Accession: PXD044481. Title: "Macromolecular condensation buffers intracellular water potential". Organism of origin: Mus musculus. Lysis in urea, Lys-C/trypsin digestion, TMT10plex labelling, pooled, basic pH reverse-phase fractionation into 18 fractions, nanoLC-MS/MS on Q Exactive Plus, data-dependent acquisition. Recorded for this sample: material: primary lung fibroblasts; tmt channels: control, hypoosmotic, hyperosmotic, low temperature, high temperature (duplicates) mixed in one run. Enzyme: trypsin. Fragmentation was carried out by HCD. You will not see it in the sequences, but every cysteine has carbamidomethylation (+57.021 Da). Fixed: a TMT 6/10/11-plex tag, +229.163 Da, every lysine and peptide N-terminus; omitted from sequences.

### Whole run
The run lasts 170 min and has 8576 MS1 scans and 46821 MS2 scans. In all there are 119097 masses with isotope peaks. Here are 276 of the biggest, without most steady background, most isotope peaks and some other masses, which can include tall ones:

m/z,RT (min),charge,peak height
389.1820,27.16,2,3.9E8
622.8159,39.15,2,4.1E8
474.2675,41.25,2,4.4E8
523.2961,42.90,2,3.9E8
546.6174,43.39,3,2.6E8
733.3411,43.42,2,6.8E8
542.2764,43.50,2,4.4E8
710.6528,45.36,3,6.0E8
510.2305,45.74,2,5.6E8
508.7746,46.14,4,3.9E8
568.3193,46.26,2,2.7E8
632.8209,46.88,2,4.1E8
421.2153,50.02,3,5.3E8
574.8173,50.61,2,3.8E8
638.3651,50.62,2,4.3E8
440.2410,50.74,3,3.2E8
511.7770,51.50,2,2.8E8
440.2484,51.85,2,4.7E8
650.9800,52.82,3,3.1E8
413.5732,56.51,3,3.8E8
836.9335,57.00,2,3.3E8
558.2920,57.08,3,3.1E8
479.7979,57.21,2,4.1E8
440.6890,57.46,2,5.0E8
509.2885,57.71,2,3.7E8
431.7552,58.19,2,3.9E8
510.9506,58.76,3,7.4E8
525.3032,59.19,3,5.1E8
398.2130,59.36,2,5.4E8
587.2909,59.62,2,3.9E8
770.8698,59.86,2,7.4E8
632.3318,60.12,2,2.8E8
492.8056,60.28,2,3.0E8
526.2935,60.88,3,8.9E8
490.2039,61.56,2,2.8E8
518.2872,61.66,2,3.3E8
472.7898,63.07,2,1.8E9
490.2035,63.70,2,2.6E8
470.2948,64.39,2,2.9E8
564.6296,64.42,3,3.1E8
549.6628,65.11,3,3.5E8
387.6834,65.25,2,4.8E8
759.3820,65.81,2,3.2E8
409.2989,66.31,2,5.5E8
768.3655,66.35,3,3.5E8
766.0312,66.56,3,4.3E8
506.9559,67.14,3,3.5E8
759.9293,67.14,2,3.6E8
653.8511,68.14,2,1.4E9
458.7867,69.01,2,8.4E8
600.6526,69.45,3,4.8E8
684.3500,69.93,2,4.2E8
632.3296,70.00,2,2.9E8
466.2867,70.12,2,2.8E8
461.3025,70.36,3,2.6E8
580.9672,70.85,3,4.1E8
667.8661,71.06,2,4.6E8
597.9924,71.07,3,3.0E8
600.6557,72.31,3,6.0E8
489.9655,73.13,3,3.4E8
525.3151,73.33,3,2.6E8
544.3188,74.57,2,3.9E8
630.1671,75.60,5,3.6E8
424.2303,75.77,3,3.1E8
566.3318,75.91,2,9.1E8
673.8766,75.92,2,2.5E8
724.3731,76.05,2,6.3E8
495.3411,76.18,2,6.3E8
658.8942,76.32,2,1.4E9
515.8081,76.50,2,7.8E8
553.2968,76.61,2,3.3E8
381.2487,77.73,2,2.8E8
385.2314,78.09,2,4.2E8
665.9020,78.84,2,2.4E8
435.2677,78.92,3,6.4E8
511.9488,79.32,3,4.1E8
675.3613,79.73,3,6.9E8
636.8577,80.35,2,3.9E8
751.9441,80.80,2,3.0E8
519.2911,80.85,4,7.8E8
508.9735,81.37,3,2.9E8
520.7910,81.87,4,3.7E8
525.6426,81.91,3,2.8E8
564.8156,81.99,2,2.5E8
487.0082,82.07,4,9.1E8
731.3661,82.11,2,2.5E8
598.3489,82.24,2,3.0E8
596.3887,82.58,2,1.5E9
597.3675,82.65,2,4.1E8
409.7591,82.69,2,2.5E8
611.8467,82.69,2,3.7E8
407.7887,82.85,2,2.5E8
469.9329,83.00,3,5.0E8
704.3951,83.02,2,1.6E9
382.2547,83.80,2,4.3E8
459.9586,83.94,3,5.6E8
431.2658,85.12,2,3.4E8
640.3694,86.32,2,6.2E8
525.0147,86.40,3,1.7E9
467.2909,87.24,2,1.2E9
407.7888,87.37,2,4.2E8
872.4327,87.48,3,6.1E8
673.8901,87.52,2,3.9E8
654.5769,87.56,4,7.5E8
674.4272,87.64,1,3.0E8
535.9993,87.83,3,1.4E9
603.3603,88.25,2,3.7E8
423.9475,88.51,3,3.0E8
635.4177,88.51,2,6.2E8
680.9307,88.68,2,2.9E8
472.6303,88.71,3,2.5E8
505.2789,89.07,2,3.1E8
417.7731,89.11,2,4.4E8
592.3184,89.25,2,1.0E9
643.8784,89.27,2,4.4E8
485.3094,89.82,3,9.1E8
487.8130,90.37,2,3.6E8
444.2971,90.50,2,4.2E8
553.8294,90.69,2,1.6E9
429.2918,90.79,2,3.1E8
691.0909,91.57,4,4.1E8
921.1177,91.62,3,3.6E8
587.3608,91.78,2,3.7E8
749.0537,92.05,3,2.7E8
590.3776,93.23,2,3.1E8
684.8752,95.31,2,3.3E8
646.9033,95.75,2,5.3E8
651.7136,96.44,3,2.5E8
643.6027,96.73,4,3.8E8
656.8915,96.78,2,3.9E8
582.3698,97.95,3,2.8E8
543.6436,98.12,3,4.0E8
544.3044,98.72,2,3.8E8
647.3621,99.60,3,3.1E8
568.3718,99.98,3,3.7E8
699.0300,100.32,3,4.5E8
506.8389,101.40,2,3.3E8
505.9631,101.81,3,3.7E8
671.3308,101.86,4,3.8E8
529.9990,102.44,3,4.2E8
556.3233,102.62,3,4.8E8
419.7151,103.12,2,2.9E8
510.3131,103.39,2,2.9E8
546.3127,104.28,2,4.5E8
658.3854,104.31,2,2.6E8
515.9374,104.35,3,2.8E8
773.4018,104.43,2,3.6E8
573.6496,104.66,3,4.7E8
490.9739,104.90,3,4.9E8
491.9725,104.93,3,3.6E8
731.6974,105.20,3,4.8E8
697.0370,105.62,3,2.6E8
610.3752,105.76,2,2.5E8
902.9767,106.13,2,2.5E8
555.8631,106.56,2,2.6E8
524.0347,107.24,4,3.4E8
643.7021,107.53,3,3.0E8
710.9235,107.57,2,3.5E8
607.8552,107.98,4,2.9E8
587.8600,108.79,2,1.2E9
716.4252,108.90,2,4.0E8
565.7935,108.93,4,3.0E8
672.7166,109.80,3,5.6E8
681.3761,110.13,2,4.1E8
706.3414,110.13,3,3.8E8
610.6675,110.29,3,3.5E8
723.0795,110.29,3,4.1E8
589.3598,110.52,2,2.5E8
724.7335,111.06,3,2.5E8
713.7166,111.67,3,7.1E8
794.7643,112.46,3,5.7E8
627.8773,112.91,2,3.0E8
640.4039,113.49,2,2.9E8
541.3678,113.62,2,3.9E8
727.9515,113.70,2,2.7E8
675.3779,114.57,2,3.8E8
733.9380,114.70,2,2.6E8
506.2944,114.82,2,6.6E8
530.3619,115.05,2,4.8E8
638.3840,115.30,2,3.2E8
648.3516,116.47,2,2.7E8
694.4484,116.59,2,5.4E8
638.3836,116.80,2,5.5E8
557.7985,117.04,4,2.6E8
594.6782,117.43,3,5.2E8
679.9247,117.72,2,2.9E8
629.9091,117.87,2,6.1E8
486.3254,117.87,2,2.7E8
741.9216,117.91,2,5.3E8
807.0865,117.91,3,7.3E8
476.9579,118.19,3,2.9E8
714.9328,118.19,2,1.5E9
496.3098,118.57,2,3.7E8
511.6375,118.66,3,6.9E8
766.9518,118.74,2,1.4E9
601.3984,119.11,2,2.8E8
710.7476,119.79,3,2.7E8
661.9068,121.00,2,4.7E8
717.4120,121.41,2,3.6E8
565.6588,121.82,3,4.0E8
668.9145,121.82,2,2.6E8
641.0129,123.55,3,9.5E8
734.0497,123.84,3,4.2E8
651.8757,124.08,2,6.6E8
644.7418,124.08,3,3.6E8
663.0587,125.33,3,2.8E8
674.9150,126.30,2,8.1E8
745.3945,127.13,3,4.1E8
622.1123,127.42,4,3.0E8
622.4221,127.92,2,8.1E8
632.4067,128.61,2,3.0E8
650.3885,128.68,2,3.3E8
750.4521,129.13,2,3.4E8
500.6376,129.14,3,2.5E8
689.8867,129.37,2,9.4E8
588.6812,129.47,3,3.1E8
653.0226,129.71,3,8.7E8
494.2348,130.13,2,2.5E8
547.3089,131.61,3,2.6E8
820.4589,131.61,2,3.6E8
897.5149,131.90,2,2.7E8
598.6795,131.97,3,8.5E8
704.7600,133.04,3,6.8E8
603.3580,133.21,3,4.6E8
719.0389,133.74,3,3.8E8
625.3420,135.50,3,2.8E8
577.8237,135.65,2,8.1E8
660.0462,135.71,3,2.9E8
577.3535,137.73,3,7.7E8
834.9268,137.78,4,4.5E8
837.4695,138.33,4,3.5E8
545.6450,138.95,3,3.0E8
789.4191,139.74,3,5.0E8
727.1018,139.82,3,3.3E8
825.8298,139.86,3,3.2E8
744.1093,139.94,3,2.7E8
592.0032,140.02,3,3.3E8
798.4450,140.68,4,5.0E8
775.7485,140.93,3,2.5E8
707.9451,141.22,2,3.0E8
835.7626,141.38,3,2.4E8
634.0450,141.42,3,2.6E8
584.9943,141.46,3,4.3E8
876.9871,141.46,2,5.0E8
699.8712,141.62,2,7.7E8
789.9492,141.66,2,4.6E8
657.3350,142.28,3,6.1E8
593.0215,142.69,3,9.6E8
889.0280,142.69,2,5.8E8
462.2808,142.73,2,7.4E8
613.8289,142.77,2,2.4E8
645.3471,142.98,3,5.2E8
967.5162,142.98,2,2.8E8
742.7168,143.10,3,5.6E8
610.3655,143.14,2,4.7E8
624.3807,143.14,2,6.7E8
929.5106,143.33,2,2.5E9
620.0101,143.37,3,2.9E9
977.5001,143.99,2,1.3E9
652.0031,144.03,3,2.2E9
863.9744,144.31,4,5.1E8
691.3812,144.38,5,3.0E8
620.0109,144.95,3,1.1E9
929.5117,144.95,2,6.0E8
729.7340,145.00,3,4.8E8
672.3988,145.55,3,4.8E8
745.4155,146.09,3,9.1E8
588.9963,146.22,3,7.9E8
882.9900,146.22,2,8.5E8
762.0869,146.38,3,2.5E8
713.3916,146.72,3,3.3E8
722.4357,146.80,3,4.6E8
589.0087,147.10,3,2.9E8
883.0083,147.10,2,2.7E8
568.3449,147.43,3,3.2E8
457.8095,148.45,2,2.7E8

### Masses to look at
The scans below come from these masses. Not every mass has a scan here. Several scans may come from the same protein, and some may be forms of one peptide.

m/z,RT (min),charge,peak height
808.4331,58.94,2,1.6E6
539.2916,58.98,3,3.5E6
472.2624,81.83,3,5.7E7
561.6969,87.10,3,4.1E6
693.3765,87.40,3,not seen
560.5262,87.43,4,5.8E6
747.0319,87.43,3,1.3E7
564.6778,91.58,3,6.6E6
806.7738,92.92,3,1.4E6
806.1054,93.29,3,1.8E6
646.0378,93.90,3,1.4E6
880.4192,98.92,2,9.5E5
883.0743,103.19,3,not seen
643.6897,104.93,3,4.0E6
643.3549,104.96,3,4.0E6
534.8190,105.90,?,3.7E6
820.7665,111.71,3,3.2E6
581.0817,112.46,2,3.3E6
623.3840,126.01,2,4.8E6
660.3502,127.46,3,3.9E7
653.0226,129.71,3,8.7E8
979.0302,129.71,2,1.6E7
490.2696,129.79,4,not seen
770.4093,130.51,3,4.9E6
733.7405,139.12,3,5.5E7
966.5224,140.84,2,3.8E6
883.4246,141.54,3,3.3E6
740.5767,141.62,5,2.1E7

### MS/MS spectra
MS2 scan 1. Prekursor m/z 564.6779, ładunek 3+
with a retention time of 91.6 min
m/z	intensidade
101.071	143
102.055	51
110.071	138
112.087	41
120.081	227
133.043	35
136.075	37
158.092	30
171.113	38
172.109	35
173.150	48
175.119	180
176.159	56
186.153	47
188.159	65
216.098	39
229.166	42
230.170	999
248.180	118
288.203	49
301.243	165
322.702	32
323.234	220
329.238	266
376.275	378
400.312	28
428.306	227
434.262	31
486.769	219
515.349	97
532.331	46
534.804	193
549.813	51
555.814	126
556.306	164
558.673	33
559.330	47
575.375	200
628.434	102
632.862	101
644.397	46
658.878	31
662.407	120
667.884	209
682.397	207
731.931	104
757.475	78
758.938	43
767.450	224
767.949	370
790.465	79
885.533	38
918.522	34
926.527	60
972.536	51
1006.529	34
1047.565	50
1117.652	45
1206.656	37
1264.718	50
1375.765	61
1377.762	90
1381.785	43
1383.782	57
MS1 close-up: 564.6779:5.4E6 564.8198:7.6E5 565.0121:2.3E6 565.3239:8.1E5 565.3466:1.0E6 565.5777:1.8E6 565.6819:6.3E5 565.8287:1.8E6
Top candidate: VVFSQQELRK [0.99]
Source protein: Methionine-R-sulfoxide reductase B3, mitochondrial (Msrb3, Q8BU85)
Annotation:
230.170	intact tag
376.275	y1
329.238	b1
428.306	b2
120.081	F immonium
323.234	y3++
682.397	y9++
575.375	b3
301.243	a1
101.071	Q immonium
662.407	b4
628.434	y3-NH3
632.862	y8++
515.349	y2-NH3
790.465	b5
757.475	y4-NH3
102.055	E immonium
1047.565	b7
1264.718	y8
559.330	y7++
644.397	b4-H2O
1117.652	y7
112.087	R-NH3 immonium
885.533	y5-NH3
918.522	b6
558.673	prec-H2O+++
658.878	b9++
400.312	a2

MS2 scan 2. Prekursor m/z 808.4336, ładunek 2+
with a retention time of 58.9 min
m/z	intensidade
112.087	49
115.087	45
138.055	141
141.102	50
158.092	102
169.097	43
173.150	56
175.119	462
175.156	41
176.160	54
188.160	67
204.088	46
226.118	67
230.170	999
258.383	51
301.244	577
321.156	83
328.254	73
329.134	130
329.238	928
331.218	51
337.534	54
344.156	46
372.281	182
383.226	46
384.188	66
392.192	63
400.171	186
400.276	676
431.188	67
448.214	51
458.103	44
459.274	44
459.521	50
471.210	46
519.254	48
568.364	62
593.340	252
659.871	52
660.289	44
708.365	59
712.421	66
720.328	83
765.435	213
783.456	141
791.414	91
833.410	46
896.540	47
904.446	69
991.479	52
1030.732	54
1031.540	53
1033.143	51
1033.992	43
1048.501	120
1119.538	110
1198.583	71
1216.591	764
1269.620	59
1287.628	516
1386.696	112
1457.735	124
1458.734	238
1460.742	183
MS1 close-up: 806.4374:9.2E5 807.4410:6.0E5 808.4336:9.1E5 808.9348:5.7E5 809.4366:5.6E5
Top candidate: VAPAGSAISNASGER [0.99]
Source protein: E3 ubiquitin-protein ligase MIB1 (Mib1, Q80SY4)
Annotation:
230.170	intact tag
329.238	b1
1216.591	y13
400.276	b2
301.244	a1
1287.628	y14
175.119	y1
372.281	a2
783.456	b7
1048.501	y11
1119.538	y12
158.092	y1-NH3
720.328	y7
1198.583	y13-H2O
904.446	y9
226.118	int(PAG)
431.188	y4-NH3
712.421	b6
384.188	int(PAGSA)
568.364	b4
1269.620	y14-H2O
991.479	y10
448.214	y4
141.102	int(AP-CO)
112.087	R-NH3 immonium
519.254	y5
896.540	b8
344.156	y3-NH3
833.410	y8
169.097	int(AP)

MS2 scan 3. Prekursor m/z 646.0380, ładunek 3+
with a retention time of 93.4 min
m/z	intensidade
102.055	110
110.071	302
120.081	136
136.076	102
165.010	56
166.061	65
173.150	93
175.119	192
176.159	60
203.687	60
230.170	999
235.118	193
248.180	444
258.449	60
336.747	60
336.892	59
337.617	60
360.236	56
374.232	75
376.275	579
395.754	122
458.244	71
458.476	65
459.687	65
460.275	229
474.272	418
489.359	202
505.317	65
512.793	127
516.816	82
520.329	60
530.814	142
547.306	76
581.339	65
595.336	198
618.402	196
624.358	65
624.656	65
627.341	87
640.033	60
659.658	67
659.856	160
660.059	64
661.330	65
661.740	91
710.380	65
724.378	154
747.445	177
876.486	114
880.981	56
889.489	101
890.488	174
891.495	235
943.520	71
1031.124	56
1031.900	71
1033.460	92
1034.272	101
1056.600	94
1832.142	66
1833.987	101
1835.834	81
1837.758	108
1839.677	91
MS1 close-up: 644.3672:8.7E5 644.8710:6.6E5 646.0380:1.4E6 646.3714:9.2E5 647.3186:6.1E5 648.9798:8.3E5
Top candidate: KCAELEEELK [0.99]
Source protein: Tropomyosin 1, alpha (Tpm1, F8WID5)
Annotation:
230.170	intact tag
376.275	y1
474.272	b4++
489.359	y2
595.336	b6++
618.402	y3
659.856	b7++
724.378	b8++
530.814	b5++
876.486	y5
102.055	E immonium
374.232	b2++
640.033	prec-H2O+++

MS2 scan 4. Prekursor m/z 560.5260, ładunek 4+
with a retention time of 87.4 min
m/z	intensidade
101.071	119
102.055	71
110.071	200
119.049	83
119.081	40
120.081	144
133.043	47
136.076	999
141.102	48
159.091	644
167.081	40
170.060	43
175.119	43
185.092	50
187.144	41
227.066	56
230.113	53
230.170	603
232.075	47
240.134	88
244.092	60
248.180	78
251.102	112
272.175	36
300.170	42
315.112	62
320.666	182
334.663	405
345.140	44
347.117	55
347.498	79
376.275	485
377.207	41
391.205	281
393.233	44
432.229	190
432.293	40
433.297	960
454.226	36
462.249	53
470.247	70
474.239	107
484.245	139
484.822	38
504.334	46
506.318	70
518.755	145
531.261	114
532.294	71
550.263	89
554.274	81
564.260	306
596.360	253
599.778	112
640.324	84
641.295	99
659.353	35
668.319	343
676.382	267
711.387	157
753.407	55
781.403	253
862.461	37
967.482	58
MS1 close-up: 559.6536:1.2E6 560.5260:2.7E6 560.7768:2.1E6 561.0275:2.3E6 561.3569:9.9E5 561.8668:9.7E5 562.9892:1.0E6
Top candidate: EDGHLWCATTQDYGK [0.99]
Source protein: C-type mannose receptor 2 (Mrc2, Q64449)
Annotation:
136.076	Y immonium
433.297	y2
159.091	W immonium
230.170	intact tag
376.275	y1
334.663	b4++
668.319	b4
564.260	b7++
391.205	b5++
781.403	b5
596.360	y3
110.071	H immonium
711.387	y4
484.245	b6++
101.071	Q immonium
531.261	b3
599.778	b8++
474.239	b2
641.295	b9-H2O++
640.324	a4
102.055	E immonium
244.092	int(QD)
967.482	b6
347.117	int(WC)
753.407	a5
230.113	int(TQ)
133.043	C(cam) immonium
232.075	int(CA)
345.140	int(TQD)
300.170	int(LW)
272.175	int(LW-CO)

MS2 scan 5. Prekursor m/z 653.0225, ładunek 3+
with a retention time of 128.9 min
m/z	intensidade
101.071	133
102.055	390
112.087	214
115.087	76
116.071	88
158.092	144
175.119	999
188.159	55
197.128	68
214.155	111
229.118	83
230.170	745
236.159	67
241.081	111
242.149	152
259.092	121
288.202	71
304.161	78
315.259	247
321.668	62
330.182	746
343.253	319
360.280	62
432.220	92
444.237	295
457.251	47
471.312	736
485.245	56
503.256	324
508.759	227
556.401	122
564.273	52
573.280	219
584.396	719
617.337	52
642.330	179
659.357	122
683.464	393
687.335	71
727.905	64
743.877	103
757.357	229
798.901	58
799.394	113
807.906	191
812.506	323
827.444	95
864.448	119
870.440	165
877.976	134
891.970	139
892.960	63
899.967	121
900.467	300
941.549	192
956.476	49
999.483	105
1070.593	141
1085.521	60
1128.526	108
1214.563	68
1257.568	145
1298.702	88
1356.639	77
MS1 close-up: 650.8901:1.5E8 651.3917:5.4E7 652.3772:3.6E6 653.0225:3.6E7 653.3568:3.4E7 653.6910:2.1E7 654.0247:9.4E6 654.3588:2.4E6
Top candidate: IQLVEEELDRAQER [0.99]
Source protein: Tropomyosin 1, alpha (Tpm1, F8WID5) (or a close relative)
Annotation:
175.119	y1
330.182	y5++
230.170	intact tag
471.312	b2
584.396	b3
683.464	b4
102.055	E immonium
503.256	y4
812.506	b5
343.253	b1
444.237	y7++
315.259	a1
757.357	y6-NH3
508.759	y8++
573.280	y9++
112.087	R-NH3 immonium
941.549	b6
807.906	y13++
642.330	y5-NH3
870.440	y7-NH3
242.149	int(QL)
1257.568	y10-NH3
158.092	y1-NH3
1070.593	b7
891.970	b13++
101.071	Q immonium
556.401	a3
659.357	y5
259.092	int(EE)
799.394	y13-NH3++
241.081	int(EE-H2O)
214.155	int(QL-CO)
1128.526	y9-NH3
999.483	y8-NH3
743.877	y12++
432.220	y3
1298.702	b9
229.118	int(VE)
304.161	y2
1356.639	y11-NH3
687.335	y11++
727.905	b10++
321.668	y5-NH3++
798.901	y13-H2O++
485.245	y4-H2O
564.273	y9-H2O++

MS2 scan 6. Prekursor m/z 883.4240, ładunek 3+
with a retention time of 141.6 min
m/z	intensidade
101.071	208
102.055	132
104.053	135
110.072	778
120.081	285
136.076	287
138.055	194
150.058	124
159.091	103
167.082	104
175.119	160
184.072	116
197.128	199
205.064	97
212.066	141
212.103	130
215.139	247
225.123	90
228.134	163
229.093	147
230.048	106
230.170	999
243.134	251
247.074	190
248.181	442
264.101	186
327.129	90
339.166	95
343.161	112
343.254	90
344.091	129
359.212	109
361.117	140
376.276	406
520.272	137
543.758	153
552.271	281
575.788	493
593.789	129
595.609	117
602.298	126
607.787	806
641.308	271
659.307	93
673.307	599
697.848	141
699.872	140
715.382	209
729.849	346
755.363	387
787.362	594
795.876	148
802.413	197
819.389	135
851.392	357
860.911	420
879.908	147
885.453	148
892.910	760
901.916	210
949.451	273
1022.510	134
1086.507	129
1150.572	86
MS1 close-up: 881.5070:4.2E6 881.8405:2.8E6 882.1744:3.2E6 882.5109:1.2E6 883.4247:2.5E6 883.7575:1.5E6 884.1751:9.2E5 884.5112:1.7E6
Top candidate: EENLSM(ox)HQMLDQTLLELNNM [0.99]
Source protein: Tropomyosin 1, alpha (Tpm1, F8WID5)
Annotation:
230.170	intact tag
607.787	b8++
110.072	H immonium
892.910	b13-H2O++
673.307	b9++
787.362	b11++
851.392	b12++
729.849	b10++
949.451	b6
243.134	int(LE)
215.139	int(TL)
901.916	b13++
715.382	b4
101.071	Q immonium
197.128	int(TL-H2O)
802.413	b5
247.074	y2-NH3
264.101	y2
228.134	int(NL)
543.758	b7++
885.453	b6-CH4SO
229.093	int(NN)
361.117	y3-NH3
104.053	M immonium
1022.510	b7-CH4SO
102.055	E immonium
1086.507	b7
602.298	b3
150.058	y1
359.212	b1
225.123	int(LE-H2O)
1150.572	b8-CH4SO

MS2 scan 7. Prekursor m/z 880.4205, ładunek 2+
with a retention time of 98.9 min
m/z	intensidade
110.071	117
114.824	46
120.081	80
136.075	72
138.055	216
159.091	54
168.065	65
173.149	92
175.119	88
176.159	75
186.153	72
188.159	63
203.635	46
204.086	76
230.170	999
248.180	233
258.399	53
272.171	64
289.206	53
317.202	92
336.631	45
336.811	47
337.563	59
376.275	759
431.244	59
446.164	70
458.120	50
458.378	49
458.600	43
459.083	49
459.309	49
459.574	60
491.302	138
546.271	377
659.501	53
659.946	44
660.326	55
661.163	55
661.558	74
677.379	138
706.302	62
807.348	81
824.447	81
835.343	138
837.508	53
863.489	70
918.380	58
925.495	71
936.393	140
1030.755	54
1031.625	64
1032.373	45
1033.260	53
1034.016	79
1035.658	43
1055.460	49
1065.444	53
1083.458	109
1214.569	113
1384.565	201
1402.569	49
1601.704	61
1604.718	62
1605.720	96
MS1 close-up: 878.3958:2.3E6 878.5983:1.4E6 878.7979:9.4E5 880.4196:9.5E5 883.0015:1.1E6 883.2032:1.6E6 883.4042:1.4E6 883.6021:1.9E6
Top candidate: SNDCETFWDK [0.99]
Source protein: C-type mannose receptor 2 (Mrc2, Q64449)
Annotation:
230.170	intact tag
376.275	y1
546.271	b3
1384.565	b9
936.393	b6
677.379	y3
491.302	y2
835.343	b5
1214.569	y7
1083.458	b7
317.202	b1
824.447	y4
807.348	a5
120.081	F immonium
925.495	y5
706.302	b4
431.244	b2
918.380	b6-H2O
159.091	W immonium
289.206	a1
1065.444	b7-H2O
1055.460	a7

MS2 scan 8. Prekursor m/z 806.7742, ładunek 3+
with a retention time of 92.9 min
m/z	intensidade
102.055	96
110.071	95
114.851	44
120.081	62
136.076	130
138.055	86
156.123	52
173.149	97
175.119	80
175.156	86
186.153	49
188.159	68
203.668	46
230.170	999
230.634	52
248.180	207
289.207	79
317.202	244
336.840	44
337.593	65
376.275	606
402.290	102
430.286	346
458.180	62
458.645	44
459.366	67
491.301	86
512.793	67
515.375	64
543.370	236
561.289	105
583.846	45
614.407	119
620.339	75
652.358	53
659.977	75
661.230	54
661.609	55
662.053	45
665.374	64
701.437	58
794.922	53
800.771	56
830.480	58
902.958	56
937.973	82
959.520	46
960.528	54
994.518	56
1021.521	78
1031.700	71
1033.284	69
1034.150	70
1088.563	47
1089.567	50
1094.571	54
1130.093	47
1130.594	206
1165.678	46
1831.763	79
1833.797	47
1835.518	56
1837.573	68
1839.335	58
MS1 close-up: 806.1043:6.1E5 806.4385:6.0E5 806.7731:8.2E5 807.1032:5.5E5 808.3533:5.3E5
Top candidate: SLIASEEEYSTKEDK picked at isotope +2 [0.99]
Source protein: a variant or close relative of Tropomyosin 1, alpha (Tpm1, F8WID5)
Annotation:
230.170	intact tag
376.275	y1
430.286	b2
317.202	b1
543.370	b3
136.076	Y immonium
614.407	b4
402.290	a2
102.055	E immonium
491.301	y2
289.207	a1
620.339	y3
515.375	a3
701.437	b5
830.480	b6
960.528	b7 13C
1089.567	b8 13C
1088.563	b8
959.520	b7
1165.678	y6

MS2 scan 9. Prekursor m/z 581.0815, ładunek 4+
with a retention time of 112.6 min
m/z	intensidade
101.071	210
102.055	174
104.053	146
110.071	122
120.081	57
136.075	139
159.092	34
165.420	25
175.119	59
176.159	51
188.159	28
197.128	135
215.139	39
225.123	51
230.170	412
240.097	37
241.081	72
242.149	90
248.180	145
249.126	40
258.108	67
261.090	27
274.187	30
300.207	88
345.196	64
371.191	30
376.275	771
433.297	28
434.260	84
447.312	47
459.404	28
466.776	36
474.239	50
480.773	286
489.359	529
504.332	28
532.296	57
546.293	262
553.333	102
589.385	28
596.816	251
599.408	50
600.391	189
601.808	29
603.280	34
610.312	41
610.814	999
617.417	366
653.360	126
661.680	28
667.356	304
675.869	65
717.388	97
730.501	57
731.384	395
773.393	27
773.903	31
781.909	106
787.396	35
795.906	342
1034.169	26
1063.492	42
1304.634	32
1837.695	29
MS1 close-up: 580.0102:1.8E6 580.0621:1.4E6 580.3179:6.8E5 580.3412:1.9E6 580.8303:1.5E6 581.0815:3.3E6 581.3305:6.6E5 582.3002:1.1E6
Top candidate: DEEKMEIQEIQLK picked at isotope +1 [0.60]; or DEEKMELQEIQLK picked at isotope +1 [0.40]
These differ only by I and L, which have the same mass.
Source protein: Tropomyosin 1, alpha (Tpm1, F8WID5) (or a close relative)
Annotation (first sequence):
610.814	b6++
376.275	y1
489.359	y2
230.170	intact tag
731.384	b8++
617.417	y3
795.906	b9++
667.356	b7++
480.773	b4++
546.293	b5++
101.071	Q immonium
600.391	y3-NH3
102.055	E immonium
104.053	M immonium
242.149	int(IQ)
258.108	int(QE)
345.196	b1
730.501	y4
474.239	b2
599.408	y3-H2O
240.097	int(QE-H2O)
787.396	b9-NH3++
603.280	b3
371.191	int(EIQ)
601.808	b6-H2O++
261.090	int(ME)

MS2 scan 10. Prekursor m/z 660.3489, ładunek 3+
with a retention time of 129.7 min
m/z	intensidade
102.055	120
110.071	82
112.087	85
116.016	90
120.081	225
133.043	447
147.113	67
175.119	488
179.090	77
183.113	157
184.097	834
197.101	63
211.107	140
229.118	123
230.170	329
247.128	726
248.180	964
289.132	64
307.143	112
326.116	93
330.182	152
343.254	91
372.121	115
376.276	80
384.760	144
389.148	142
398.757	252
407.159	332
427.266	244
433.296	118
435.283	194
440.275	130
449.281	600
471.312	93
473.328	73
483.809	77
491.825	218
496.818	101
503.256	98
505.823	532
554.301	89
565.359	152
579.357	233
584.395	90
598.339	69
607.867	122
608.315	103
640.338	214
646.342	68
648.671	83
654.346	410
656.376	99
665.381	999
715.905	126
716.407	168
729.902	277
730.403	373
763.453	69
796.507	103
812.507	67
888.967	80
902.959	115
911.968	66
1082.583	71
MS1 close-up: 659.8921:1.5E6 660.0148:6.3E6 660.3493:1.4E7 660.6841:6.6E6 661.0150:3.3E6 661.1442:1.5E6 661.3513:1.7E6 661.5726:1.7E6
Top candidate: IQLVEEELDRAQER with a sodium ion in place of a proton (+21.982 Da); the site is not settled [0.40]
Source protein: Tropomyosin 1, alpha (Tpm1, F8WID5) (or a close relative), if the peptide is right
Annotation:
175.119	y1
654.346	prec-H2O+++
230.170	intact tag
330.182	y5++
102.055	E immonium
902.959	b13++
503.256	y4
471.312	b2
343.254	b1
584.395	b3
112.087	R-NH3 immonium
812.507	b5

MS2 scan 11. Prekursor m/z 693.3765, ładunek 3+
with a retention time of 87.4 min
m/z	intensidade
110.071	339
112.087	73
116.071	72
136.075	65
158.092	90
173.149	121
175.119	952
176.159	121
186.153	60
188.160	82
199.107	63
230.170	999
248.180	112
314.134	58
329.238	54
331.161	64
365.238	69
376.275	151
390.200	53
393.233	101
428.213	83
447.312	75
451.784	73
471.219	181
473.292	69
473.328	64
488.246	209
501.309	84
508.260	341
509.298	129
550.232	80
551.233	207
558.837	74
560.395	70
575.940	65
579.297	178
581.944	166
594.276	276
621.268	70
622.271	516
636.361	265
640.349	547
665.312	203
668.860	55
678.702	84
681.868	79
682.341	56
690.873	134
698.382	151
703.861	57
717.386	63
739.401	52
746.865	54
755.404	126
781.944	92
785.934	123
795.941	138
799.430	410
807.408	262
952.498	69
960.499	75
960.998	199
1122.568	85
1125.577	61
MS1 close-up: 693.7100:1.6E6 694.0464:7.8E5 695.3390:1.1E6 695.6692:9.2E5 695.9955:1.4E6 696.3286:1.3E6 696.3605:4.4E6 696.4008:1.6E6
Top candidate: YDAIDKDTPIPTDR [0.99]
Source protein: TBC domain-containing protein kinase-like protein (Tbck, Q8BM85)
Annotation:
230.170	intact tag
175.119	y1
640.349	b7++
799.430	y7
508.260	b2
636.361	y9++
807.408	b5
488.246	y4
471.219	y4-NH3
579.297	b3
698.382	y6
795.941	b10++
690.873	b8++
785.934	y12++
393.233	b1
158.092	y1-NH3
681.868	b8-H2O++
112.087	R-NH3 immonium
473.292	int(DK)
952.498	b13++
365.238	a1
136.075	Y immonium
199.107	int(TP)
314.134	int(DTP)
739.401	b9++

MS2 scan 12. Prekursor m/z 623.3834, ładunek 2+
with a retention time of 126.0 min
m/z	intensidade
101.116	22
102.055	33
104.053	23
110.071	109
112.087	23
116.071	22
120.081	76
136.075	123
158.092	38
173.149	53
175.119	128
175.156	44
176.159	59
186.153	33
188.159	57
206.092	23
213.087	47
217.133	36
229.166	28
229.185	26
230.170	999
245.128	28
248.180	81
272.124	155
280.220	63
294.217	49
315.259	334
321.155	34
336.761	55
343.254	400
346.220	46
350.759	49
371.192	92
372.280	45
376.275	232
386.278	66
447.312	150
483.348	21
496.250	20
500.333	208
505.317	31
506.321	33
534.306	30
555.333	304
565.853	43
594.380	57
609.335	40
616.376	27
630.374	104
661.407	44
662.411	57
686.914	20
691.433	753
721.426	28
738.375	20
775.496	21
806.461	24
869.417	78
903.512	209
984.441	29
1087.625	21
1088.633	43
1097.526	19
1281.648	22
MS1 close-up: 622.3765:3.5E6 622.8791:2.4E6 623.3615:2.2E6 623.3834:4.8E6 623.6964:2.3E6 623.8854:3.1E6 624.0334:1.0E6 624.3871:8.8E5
Top candidate: LPDPFAK [0.99]
Source protein: E3 ubiquitin-protein ligase SMURF1 (Smurf1, Q9CUN6) (or a close relative)
Annotation:
230.170	intact tag
691.433	y4
343.254	b1
315.259	a1
555.333	b3
376.275	y1
903.512	y6
447.312	y2
120.081	F immonium
594.380	y3
213.087	int(PD)
346.220	y4++
217.133	int(PF-CO)
245.128	int(PF)
806.461	y5

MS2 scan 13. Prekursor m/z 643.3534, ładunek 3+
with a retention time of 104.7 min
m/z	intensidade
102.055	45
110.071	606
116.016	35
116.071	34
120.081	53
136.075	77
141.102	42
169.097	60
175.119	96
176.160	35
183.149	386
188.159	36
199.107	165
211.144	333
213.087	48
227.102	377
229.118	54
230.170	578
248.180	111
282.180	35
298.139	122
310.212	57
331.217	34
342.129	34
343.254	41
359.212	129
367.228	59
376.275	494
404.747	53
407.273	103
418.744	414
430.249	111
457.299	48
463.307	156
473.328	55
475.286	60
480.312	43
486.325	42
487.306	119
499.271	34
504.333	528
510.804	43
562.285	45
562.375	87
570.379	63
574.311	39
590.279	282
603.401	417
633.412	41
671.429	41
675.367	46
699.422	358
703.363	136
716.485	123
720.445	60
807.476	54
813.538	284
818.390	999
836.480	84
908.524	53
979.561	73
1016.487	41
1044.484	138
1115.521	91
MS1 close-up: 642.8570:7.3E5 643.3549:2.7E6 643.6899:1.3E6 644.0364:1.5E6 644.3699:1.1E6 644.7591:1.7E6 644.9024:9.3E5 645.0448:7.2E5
Top candidate: EACLDPEAPLVQK [0.99]
Source protein: Growth-regulated alpha protein (Cxcl1, P12850)
Annotation:
818.390	b5
230.170	intact tag
504.333	y2
376.275	y1
603.401	y3
183.149	int(PL-CO)
227.102	int(PE)
211.144	int(PL)
813.538	y5
590.279	b3
199.107	int(PE-CO)
1044.484	b7
703.363	b4
359.212	b1
716.485	y4
298.139	int(PEA)
487.306	y2-NH3
430.249	b2
407.273	y5++
1115.521	b8
169.097	int(AP)
310.212	int(PLV)
229.118	int(LD)
213.087	int(DP)
675.367	a4
102.055	E immonium
562.285	a3
486.325	y2-H2O
141.102	int(AP-CO)
1016.487	a7
282.180	int(APL)
342.129	int(DPE)
331.217	a1

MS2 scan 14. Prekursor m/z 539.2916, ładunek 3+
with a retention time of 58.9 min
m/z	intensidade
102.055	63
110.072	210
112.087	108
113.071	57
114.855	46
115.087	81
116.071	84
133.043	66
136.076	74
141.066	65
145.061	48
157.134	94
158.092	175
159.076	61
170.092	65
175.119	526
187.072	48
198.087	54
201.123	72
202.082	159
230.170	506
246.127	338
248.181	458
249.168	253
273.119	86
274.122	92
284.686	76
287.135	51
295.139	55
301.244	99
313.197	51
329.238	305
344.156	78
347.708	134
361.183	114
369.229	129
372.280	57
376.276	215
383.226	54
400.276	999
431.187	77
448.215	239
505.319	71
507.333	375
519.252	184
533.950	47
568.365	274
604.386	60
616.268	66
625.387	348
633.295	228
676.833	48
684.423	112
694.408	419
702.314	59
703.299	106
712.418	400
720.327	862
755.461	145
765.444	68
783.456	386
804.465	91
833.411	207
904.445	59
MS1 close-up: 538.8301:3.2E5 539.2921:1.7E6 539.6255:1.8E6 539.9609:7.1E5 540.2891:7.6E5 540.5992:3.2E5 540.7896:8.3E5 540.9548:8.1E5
The same neutral mass as scan 2, at another charge and at about the same time. The peaks in common include scan 2's b6, b7, y1, y4, y5, y7, y8 and y9.
Top candidate: VAPAGSAISNASGER [0.99]
Source protein: E3 ubiquitin-protein ligase MIB1 (Mib1, Q80SY4)
Annotation:
400.276	b2
720.327	y7
175.119	y1
230.170	intact tag
694.408	b6-H2O
712.418	b6
783.456	b7
625.387	b5
329.238	b1
568.365	b4
448.215	y4
633.295	y6
833.411	y8
519.252	y5
158.092	y1-NH3
202.082	int(SN)
755.461	a7
361.183	y3
684.423	a6
112.087	R-NH3 immonium
703.299	y7-NH3
301.244	a1
273.119	int(SNA)
344.156	y3-NH3
431.187	y4-NH3
201.123	int(IS)
765.444	b7-H2O
616.268	y6-NH3
141.066	int(SA-H2O)
102.055	E immonium
159.076	int(SA)
904.445	y9
702.314	y7-H2O
372.280	a2
287.135	y2-NH3
187.072	int(GE)
145.061	int(GS)

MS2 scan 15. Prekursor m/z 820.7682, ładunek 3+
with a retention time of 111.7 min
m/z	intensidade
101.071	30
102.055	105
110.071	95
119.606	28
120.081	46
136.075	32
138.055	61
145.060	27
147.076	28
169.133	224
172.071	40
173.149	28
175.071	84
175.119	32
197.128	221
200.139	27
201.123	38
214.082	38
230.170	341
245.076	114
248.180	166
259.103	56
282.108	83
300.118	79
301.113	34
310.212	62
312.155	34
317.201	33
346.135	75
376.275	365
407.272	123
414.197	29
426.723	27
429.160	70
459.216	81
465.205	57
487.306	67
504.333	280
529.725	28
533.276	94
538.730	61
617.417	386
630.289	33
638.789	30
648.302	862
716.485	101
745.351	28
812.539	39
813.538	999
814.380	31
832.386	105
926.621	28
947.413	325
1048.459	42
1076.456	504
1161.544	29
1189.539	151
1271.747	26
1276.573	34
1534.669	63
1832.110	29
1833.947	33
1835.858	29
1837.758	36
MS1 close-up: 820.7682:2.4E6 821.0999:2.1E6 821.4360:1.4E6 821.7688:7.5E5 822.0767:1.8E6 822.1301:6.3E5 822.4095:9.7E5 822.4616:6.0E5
Top candidate: SSEDPSDEISSGNIPVLQK [0.99]
Source protein: E3 ubiquitin-protein ligase MIB1 (Mib1, Q80SY4)
Annotation:
813.538	y5
648.302	b4
1076.456	b8
617.417	y3
376.275	y1
230.170	intact tag
947.413	b7
504.333	y2
169.133	int(PV-CO)
197.128	int(PV)
1189.539	b9
407.272	y5++
245.076	int(ED)
102.055	E immonium
832.386	b6
716.485	y4
533.276	b3
175.071	int(SS)
282.108	int(DPS-H2O)
300.118	int(DPS)
346.135	int(SSGN)
429.160	int(SEDP)
487.306	y2-NH3
1534.669	b13
310.212	int(IPV)
259.103	int(SGN)
1048.459	a8
172.071	int(GN)
201.123	int(IS)
1276.573	b10
630.289	b4-H2O
317.201	b1
814.380	b6-H2O
101.071	Q immonium
1161.544	a9
926.621	y6
147.076	int(SS-CO)
745.351	b5
145.060	int(SG)
1271.747	y10

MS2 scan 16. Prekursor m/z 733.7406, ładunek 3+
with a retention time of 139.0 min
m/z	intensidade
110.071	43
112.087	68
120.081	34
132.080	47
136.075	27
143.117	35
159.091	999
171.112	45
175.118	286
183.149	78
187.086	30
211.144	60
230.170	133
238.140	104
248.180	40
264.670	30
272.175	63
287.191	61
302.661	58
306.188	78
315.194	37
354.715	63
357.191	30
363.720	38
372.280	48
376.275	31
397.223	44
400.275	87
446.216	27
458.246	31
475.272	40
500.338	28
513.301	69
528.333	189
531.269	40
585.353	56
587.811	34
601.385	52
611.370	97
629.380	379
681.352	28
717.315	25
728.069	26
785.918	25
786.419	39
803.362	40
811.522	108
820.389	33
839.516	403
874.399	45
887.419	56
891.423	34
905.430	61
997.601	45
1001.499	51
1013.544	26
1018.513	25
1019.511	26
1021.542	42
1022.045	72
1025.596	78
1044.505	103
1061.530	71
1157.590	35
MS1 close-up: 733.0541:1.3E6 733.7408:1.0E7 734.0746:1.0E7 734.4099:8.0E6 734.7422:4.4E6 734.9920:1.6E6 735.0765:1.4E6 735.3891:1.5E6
Top candidate: GLQTPLWIGLASEEGSRR [0.99]
Source protein: C-type mannose receptor 2 (Mrc2, Q64449)
Annotation:
159.091	W immonium
839.516	b6
629.380	b4
175.118	y1
528.333	b3
230.170	intact tag
811.522	a6
238.140	y4++
1044.505	y10-NH3
611.370	b4-H2O
400.275	b2
1025.596	b7
183.149	int(PL-CO)
1061.530	y10
112.087	R-NH3 immonium
287.191	b1
211.144	int(PL)
302.661	y5++
601.385	a4
372.280	a2
997.601	a7
874.399	y8-NH3
171.112	int(IG)
397.223	int(PLW)
803.362	y7-NH3
531.269	y10++
475.272	y4
786.419	y14++ 13C
143.117	int(IG-CO)
1157.590	y11-NH3
587.811	y11++
891.423	y8
820.389	y7
458.246	y4-NH3
357.191	int(WIG)
500.338	a3
446.216	y8++
728.069	prec-NH3+++
785.918	y14++

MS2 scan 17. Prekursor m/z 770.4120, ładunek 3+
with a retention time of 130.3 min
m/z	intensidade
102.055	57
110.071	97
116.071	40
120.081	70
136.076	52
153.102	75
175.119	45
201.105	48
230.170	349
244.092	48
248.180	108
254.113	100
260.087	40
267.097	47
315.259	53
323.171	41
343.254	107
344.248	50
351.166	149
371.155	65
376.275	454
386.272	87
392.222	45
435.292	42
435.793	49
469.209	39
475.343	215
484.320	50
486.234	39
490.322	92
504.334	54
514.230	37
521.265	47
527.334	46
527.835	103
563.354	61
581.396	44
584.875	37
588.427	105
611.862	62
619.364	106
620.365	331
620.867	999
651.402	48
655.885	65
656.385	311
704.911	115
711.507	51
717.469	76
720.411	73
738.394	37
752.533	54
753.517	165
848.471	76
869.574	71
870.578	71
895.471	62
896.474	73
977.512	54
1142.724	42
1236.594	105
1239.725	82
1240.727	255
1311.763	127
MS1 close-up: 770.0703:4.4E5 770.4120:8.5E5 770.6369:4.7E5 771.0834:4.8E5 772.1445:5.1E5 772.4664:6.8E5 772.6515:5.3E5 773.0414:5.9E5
Top candidate: LFETQESGDLNEELVK [0.99]
Source protein: E3 ubiquitin-protein ligase MIB1 (Mib1, Q80SY4)
Annotation:
376.275	y1
230.170	intact tag
475.343	y2
343.254	b1
619.364	b3
588.427	y3
1236.594	b9
490.322	b2
717.469	y4
848.471	b5
720.411	b4
120.081	F immonium
102.055	E immonium
977.512	b6
315.259	a1
260.087	int(SGD)

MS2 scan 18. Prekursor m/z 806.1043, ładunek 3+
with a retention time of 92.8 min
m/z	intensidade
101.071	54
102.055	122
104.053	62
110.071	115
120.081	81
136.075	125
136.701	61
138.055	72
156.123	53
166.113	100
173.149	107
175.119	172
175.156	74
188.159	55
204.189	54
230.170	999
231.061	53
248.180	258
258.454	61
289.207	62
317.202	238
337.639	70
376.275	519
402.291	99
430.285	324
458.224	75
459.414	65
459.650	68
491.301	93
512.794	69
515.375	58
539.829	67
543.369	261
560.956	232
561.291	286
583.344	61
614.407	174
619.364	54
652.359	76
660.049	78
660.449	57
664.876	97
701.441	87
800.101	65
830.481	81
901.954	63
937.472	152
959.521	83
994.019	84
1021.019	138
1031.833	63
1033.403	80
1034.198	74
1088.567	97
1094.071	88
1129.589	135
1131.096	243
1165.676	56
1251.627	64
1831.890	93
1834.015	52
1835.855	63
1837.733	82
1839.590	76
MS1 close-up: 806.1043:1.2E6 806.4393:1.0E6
Top candidate: SLIASEEEYSTKEDK [0.99]
Source protein: a variant or close relative of Tropomyosin 1, alpha (Tpm1, F8WID5)
Annotation:
230.170	intact tag
376.275	y1
430.285	b2
543.369	b3
317.202	b1
614.407	b4
937.472	y12++
1021.019	b14++
136.075	Y immonium
102.055	E immonium
402.291	a2
664.876	y7++
1088.567	b8
491.301	y2
701.441	b5
994.019	y13++
959.521	b7
830.481	b6
539.829	y5++
800.101	prec-H2O+++
1251.627	b9
901.954	y11++
289.207	a1
583.344	y6++
515.375	a3
1165.676	y6

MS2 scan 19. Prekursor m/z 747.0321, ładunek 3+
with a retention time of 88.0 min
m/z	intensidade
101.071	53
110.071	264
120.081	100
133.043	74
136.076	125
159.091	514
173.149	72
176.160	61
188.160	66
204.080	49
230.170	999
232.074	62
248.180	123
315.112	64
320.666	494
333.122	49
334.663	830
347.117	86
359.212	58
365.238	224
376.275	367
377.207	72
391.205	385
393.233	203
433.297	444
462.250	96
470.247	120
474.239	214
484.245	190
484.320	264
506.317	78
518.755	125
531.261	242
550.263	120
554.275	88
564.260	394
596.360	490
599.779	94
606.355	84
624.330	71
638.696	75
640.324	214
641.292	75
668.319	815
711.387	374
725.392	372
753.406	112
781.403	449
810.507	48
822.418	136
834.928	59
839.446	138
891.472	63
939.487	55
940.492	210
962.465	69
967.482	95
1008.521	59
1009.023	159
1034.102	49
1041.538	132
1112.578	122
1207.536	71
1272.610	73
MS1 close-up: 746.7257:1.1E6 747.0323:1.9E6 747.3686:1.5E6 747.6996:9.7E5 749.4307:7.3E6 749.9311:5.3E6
The same neutral mass as scan 4, in a different charge state. The peaks in common include scan 4's b6, b6++, b7++, b8++, y1, y2, y3 and y4.
Top candidate: EDGHLWCATTQDYGK [0.99]
Source protein: C-type mannose receptor 2 (Mrc2, Q64449)
Annotation:
230.170	intact tag
334.663	b4++
668.319	b4
159.091	W immonium
596.360	y3
781.403	b5
433.297	y2
564.260	b7++
391.205	b5++
711.387	y4
376.275	y1
110.071	H immonium
531.261	b3
640.324	a4
474.239	b2
940.492	y6
484.245	b6++
839.446	y5
822.418	y5-NH3
1041.538	y7
136.076	Y immonium
1112.578	y8
753.406	a5
967.482	b6
599.779	b8++
347.117	int(WC)
641.292	b9-H2O++
133.043	C(cam) immonium
1272.610	y9
315.112	int(CAT-H2O)
232.074	int(CA)
359.212	b1
939.487	a6
101.071	Q immonium
333.122	int(CAT)
204.080	int(CA-CO)

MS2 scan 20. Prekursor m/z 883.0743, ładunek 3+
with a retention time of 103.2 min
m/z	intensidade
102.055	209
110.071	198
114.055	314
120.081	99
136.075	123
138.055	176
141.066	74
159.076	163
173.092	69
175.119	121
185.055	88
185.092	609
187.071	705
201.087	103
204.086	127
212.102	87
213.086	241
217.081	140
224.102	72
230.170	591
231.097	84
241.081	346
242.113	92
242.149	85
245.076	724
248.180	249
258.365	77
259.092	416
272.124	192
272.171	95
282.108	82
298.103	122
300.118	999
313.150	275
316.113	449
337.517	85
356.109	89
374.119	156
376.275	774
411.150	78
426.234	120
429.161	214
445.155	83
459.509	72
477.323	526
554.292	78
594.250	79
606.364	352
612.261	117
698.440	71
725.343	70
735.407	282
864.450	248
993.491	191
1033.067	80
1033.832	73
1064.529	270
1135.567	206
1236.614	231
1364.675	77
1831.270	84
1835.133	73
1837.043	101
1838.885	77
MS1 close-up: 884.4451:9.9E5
Top candidate: no reliable match

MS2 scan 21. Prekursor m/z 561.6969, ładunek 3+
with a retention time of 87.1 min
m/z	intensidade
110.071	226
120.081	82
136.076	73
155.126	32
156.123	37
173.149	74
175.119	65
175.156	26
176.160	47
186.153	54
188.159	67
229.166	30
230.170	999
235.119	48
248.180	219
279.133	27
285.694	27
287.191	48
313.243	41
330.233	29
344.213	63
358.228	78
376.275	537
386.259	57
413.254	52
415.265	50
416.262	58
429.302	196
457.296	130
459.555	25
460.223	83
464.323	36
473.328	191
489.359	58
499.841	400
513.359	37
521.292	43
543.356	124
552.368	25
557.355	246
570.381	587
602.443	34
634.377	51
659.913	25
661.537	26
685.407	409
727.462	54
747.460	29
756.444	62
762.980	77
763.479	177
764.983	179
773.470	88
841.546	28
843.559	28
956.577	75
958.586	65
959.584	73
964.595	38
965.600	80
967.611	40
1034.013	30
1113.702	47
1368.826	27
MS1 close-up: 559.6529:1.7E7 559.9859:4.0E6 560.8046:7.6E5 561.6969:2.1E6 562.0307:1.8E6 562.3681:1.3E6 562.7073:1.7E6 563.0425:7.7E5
Top candidate: GGILDAKPPK [0.99]
Source protein: HMG box transcription factor BBX (Bbx, Q8VBW5)
Annotation:
230.170	intact tag
570.381	b4
376.275	y1
685.407	b5
499.841	y5++
557.355	b7++
429.302	a3
473.328	y2
457.296	b3
344.213	b2
756.444	b6
287.191	b1
1113.702	b7
464.323	y4++
285.694	y3++
552.368	b4-H2O

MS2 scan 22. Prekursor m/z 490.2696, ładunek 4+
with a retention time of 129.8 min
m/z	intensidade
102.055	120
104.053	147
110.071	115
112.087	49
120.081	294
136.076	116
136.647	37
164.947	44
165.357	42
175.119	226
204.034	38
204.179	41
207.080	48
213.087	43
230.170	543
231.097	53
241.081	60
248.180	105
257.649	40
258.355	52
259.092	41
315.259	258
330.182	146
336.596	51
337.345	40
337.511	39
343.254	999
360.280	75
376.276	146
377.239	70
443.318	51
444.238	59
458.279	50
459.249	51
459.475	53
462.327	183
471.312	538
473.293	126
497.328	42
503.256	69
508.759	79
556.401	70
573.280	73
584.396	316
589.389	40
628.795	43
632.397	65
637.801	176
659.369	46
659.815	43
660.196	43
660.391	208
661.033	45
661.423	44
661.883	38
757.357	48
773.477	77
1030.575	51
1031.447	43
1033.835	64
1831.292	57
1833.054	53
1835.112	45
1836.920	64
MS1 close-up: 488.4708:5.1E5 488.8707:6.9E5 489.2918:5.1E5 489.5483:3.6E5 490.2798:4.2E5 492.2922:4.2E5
Top candidate: IQLVEEELDRAQER picked at isotope +1 [0.99]
Source protein: Tropomyosin 1, alpha (Tpm1, F8WID5) (or a close relative)
Annotation:
343.254	b1
230.170	intact tag
471.312	b2
584.396	b3
315.259	a1
175.119	y1
637.801	y10++
330.182	y5++
102.055	E immonium
508.759	y8++
573.280	y9++
556.401	a3
503.256	y4
241.081	int(EE-H2O)
444.238	y7++
231.097	int(EE-CO)
443.318	a2
112.087	R-NH3 immonium
757.357	y6-NH3
628.795	y10-H2O++
259.092	int(EE)

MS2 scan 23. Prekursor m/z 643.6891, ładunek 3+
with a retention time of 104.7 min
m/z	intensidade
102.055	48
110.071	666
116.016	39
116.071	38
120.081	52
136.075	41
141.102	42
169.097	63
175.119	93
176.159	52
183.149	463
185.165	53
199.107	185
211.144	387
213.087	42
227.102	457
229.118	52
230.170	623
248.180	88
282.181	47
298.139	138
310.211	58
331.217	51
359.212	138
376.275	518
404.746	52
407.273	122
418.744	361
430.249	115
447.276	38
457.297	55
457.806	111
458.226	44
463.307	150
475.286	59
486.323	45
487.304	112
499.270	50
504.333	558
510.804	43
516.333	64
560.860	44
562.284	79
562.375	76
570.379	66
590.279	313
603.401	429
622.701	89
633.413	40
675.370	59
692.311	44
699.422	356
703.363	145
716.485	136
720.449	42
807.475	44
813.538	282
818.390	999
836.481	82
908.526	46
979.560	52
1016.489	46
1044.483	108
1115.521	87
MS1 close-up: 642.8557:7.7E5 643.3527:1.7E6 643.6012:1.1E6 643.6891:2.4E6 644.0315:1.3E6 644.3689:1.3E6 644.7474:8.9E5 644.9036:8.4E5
Top candidate: EACLDPEAPLVQK picked at isotope +1 [0.99]
Source protein: Growth-regulated alpha protein (Cxcl1, P12850)
Annotation:
818.390	b5
230.170	intact tag
504.333	y2
376.275	y1
183.149	int(PL-CO)
227.102	int(PE)
603.401	y3
211.144	int(PL)
590.279	b3
813.538	y5
199.107	int(PE-CO)
703.363	b4
359.212	b1
298.139	int(PEA)
716.485	y4
407.273	y5++
430.249	b2
487.304	y2-NH3
1044.483	b7
1115.521	b8
562.284	a3
169.097	int(AP)
675.370	a4
310.211	int(PLV)
229.118	int(LD)
331.217	a1
102.055	E immonium
282.181	int(APL)
1016.489	a7
486.323	y2-H2O
141.102	int(AP-CO)
213.087	int(DP)

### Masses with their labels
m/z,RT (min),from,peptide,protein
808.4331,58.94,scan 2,VAPAGSAISNASGER,Mib1
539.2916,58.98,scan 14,VAPAGSAISNASGER,Mib1
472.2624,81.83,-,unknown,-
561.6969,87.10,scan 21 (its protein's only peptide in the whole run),GGILDAKPPK,Bbx (rests on one peptide)
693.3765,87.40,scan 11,YDAIDKDTPIPTDR,Tbck
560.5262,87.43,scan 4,EDGHLWCATTQDYGK,Mrc2
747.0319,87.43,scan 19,EDGHLWCATTQDYGK,Mrc2
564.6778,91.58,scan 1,VVFSQQELRK,Msrb3
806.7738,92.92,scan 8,SLIASEEEYSTKEDK picked at isotope +2,a variant or close relative of Tpm1
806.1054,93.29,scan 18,SLIASEEEYSTKEDK,a variant or close relative of Tpm1
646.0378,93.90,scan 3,KCAELEEELK,Tpm1
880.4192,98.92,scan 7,SNDCETFWDK,Mrc2
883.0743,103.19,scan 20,unknown,-
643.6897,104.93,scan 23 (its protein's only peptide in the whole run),EACLDPEAPLVQK picked at isotope +1,Cxcl1 (rests on one peptide)
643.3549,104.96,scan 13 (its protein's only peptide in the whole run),EACLDPEAPLVQK,Cxcl1 (rests on one peptide)
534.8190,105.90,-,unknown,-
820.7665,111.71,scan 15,SSEDPSDEISSGNIPVLQK,Mib1
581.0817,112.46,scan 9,DEEKMEIQEIQLK picked at isotope +1 (I or L uncertain),Tpm1 (or a close relative)
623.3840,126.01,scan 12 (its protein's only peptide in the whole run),LPDPFAK,Smurf1 (or a close relative) (rests on one peptide)
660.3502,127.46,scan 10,IQLVEEELDRAQER + a sodium ion in place of a proton (+21.982 Da) (site open) (only a guess),"Tpm1 (or a close relative), if the peptide is right"
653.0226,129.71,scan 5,IQLVEEELDRAQER,Tpm1 (or a close relative)
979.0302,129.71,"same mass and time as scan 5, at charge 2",IQLVEEELDRAQER,Tpm1 (or a close relative)
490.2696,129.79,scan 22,IQLVEEELDRAQER picked at isotope +1,Tpm1 (or a close relative)
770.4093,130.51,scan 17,LFETQESGDLNEELVK,Mib1
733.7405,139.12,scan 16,GLQTPLWIGLASEEGSRR,Mrc2
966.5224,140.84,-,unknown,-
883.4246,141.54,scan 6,EENLSM(ox)HQMLDQTLLELNNM,Tpm1
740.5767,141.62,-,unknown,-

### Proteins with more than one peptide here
- Scans 2, 14, 15 and 17: 3 peptides of E3 ubiquitin-protein ligase MIB1 (Mib1, Q80SY4). These scans cover residues 400-414, 422-437 and 918-936 of its 1006 residues.
- Scans 3, 5, 6, 8, 9, 18 and 22: 5 peptides of Tropomyosin 1, alpha (Tpm1, F8WID5) or of its close relatives. Scan 10 may belong here too.
- Scans 4, 7, 16 and 19: 3 peptides of C-type mannose receptor 2 (Mrc2, Q64449). These scans cover residues 206-220, 231-240 and 1177-1194 of its 1479 residues.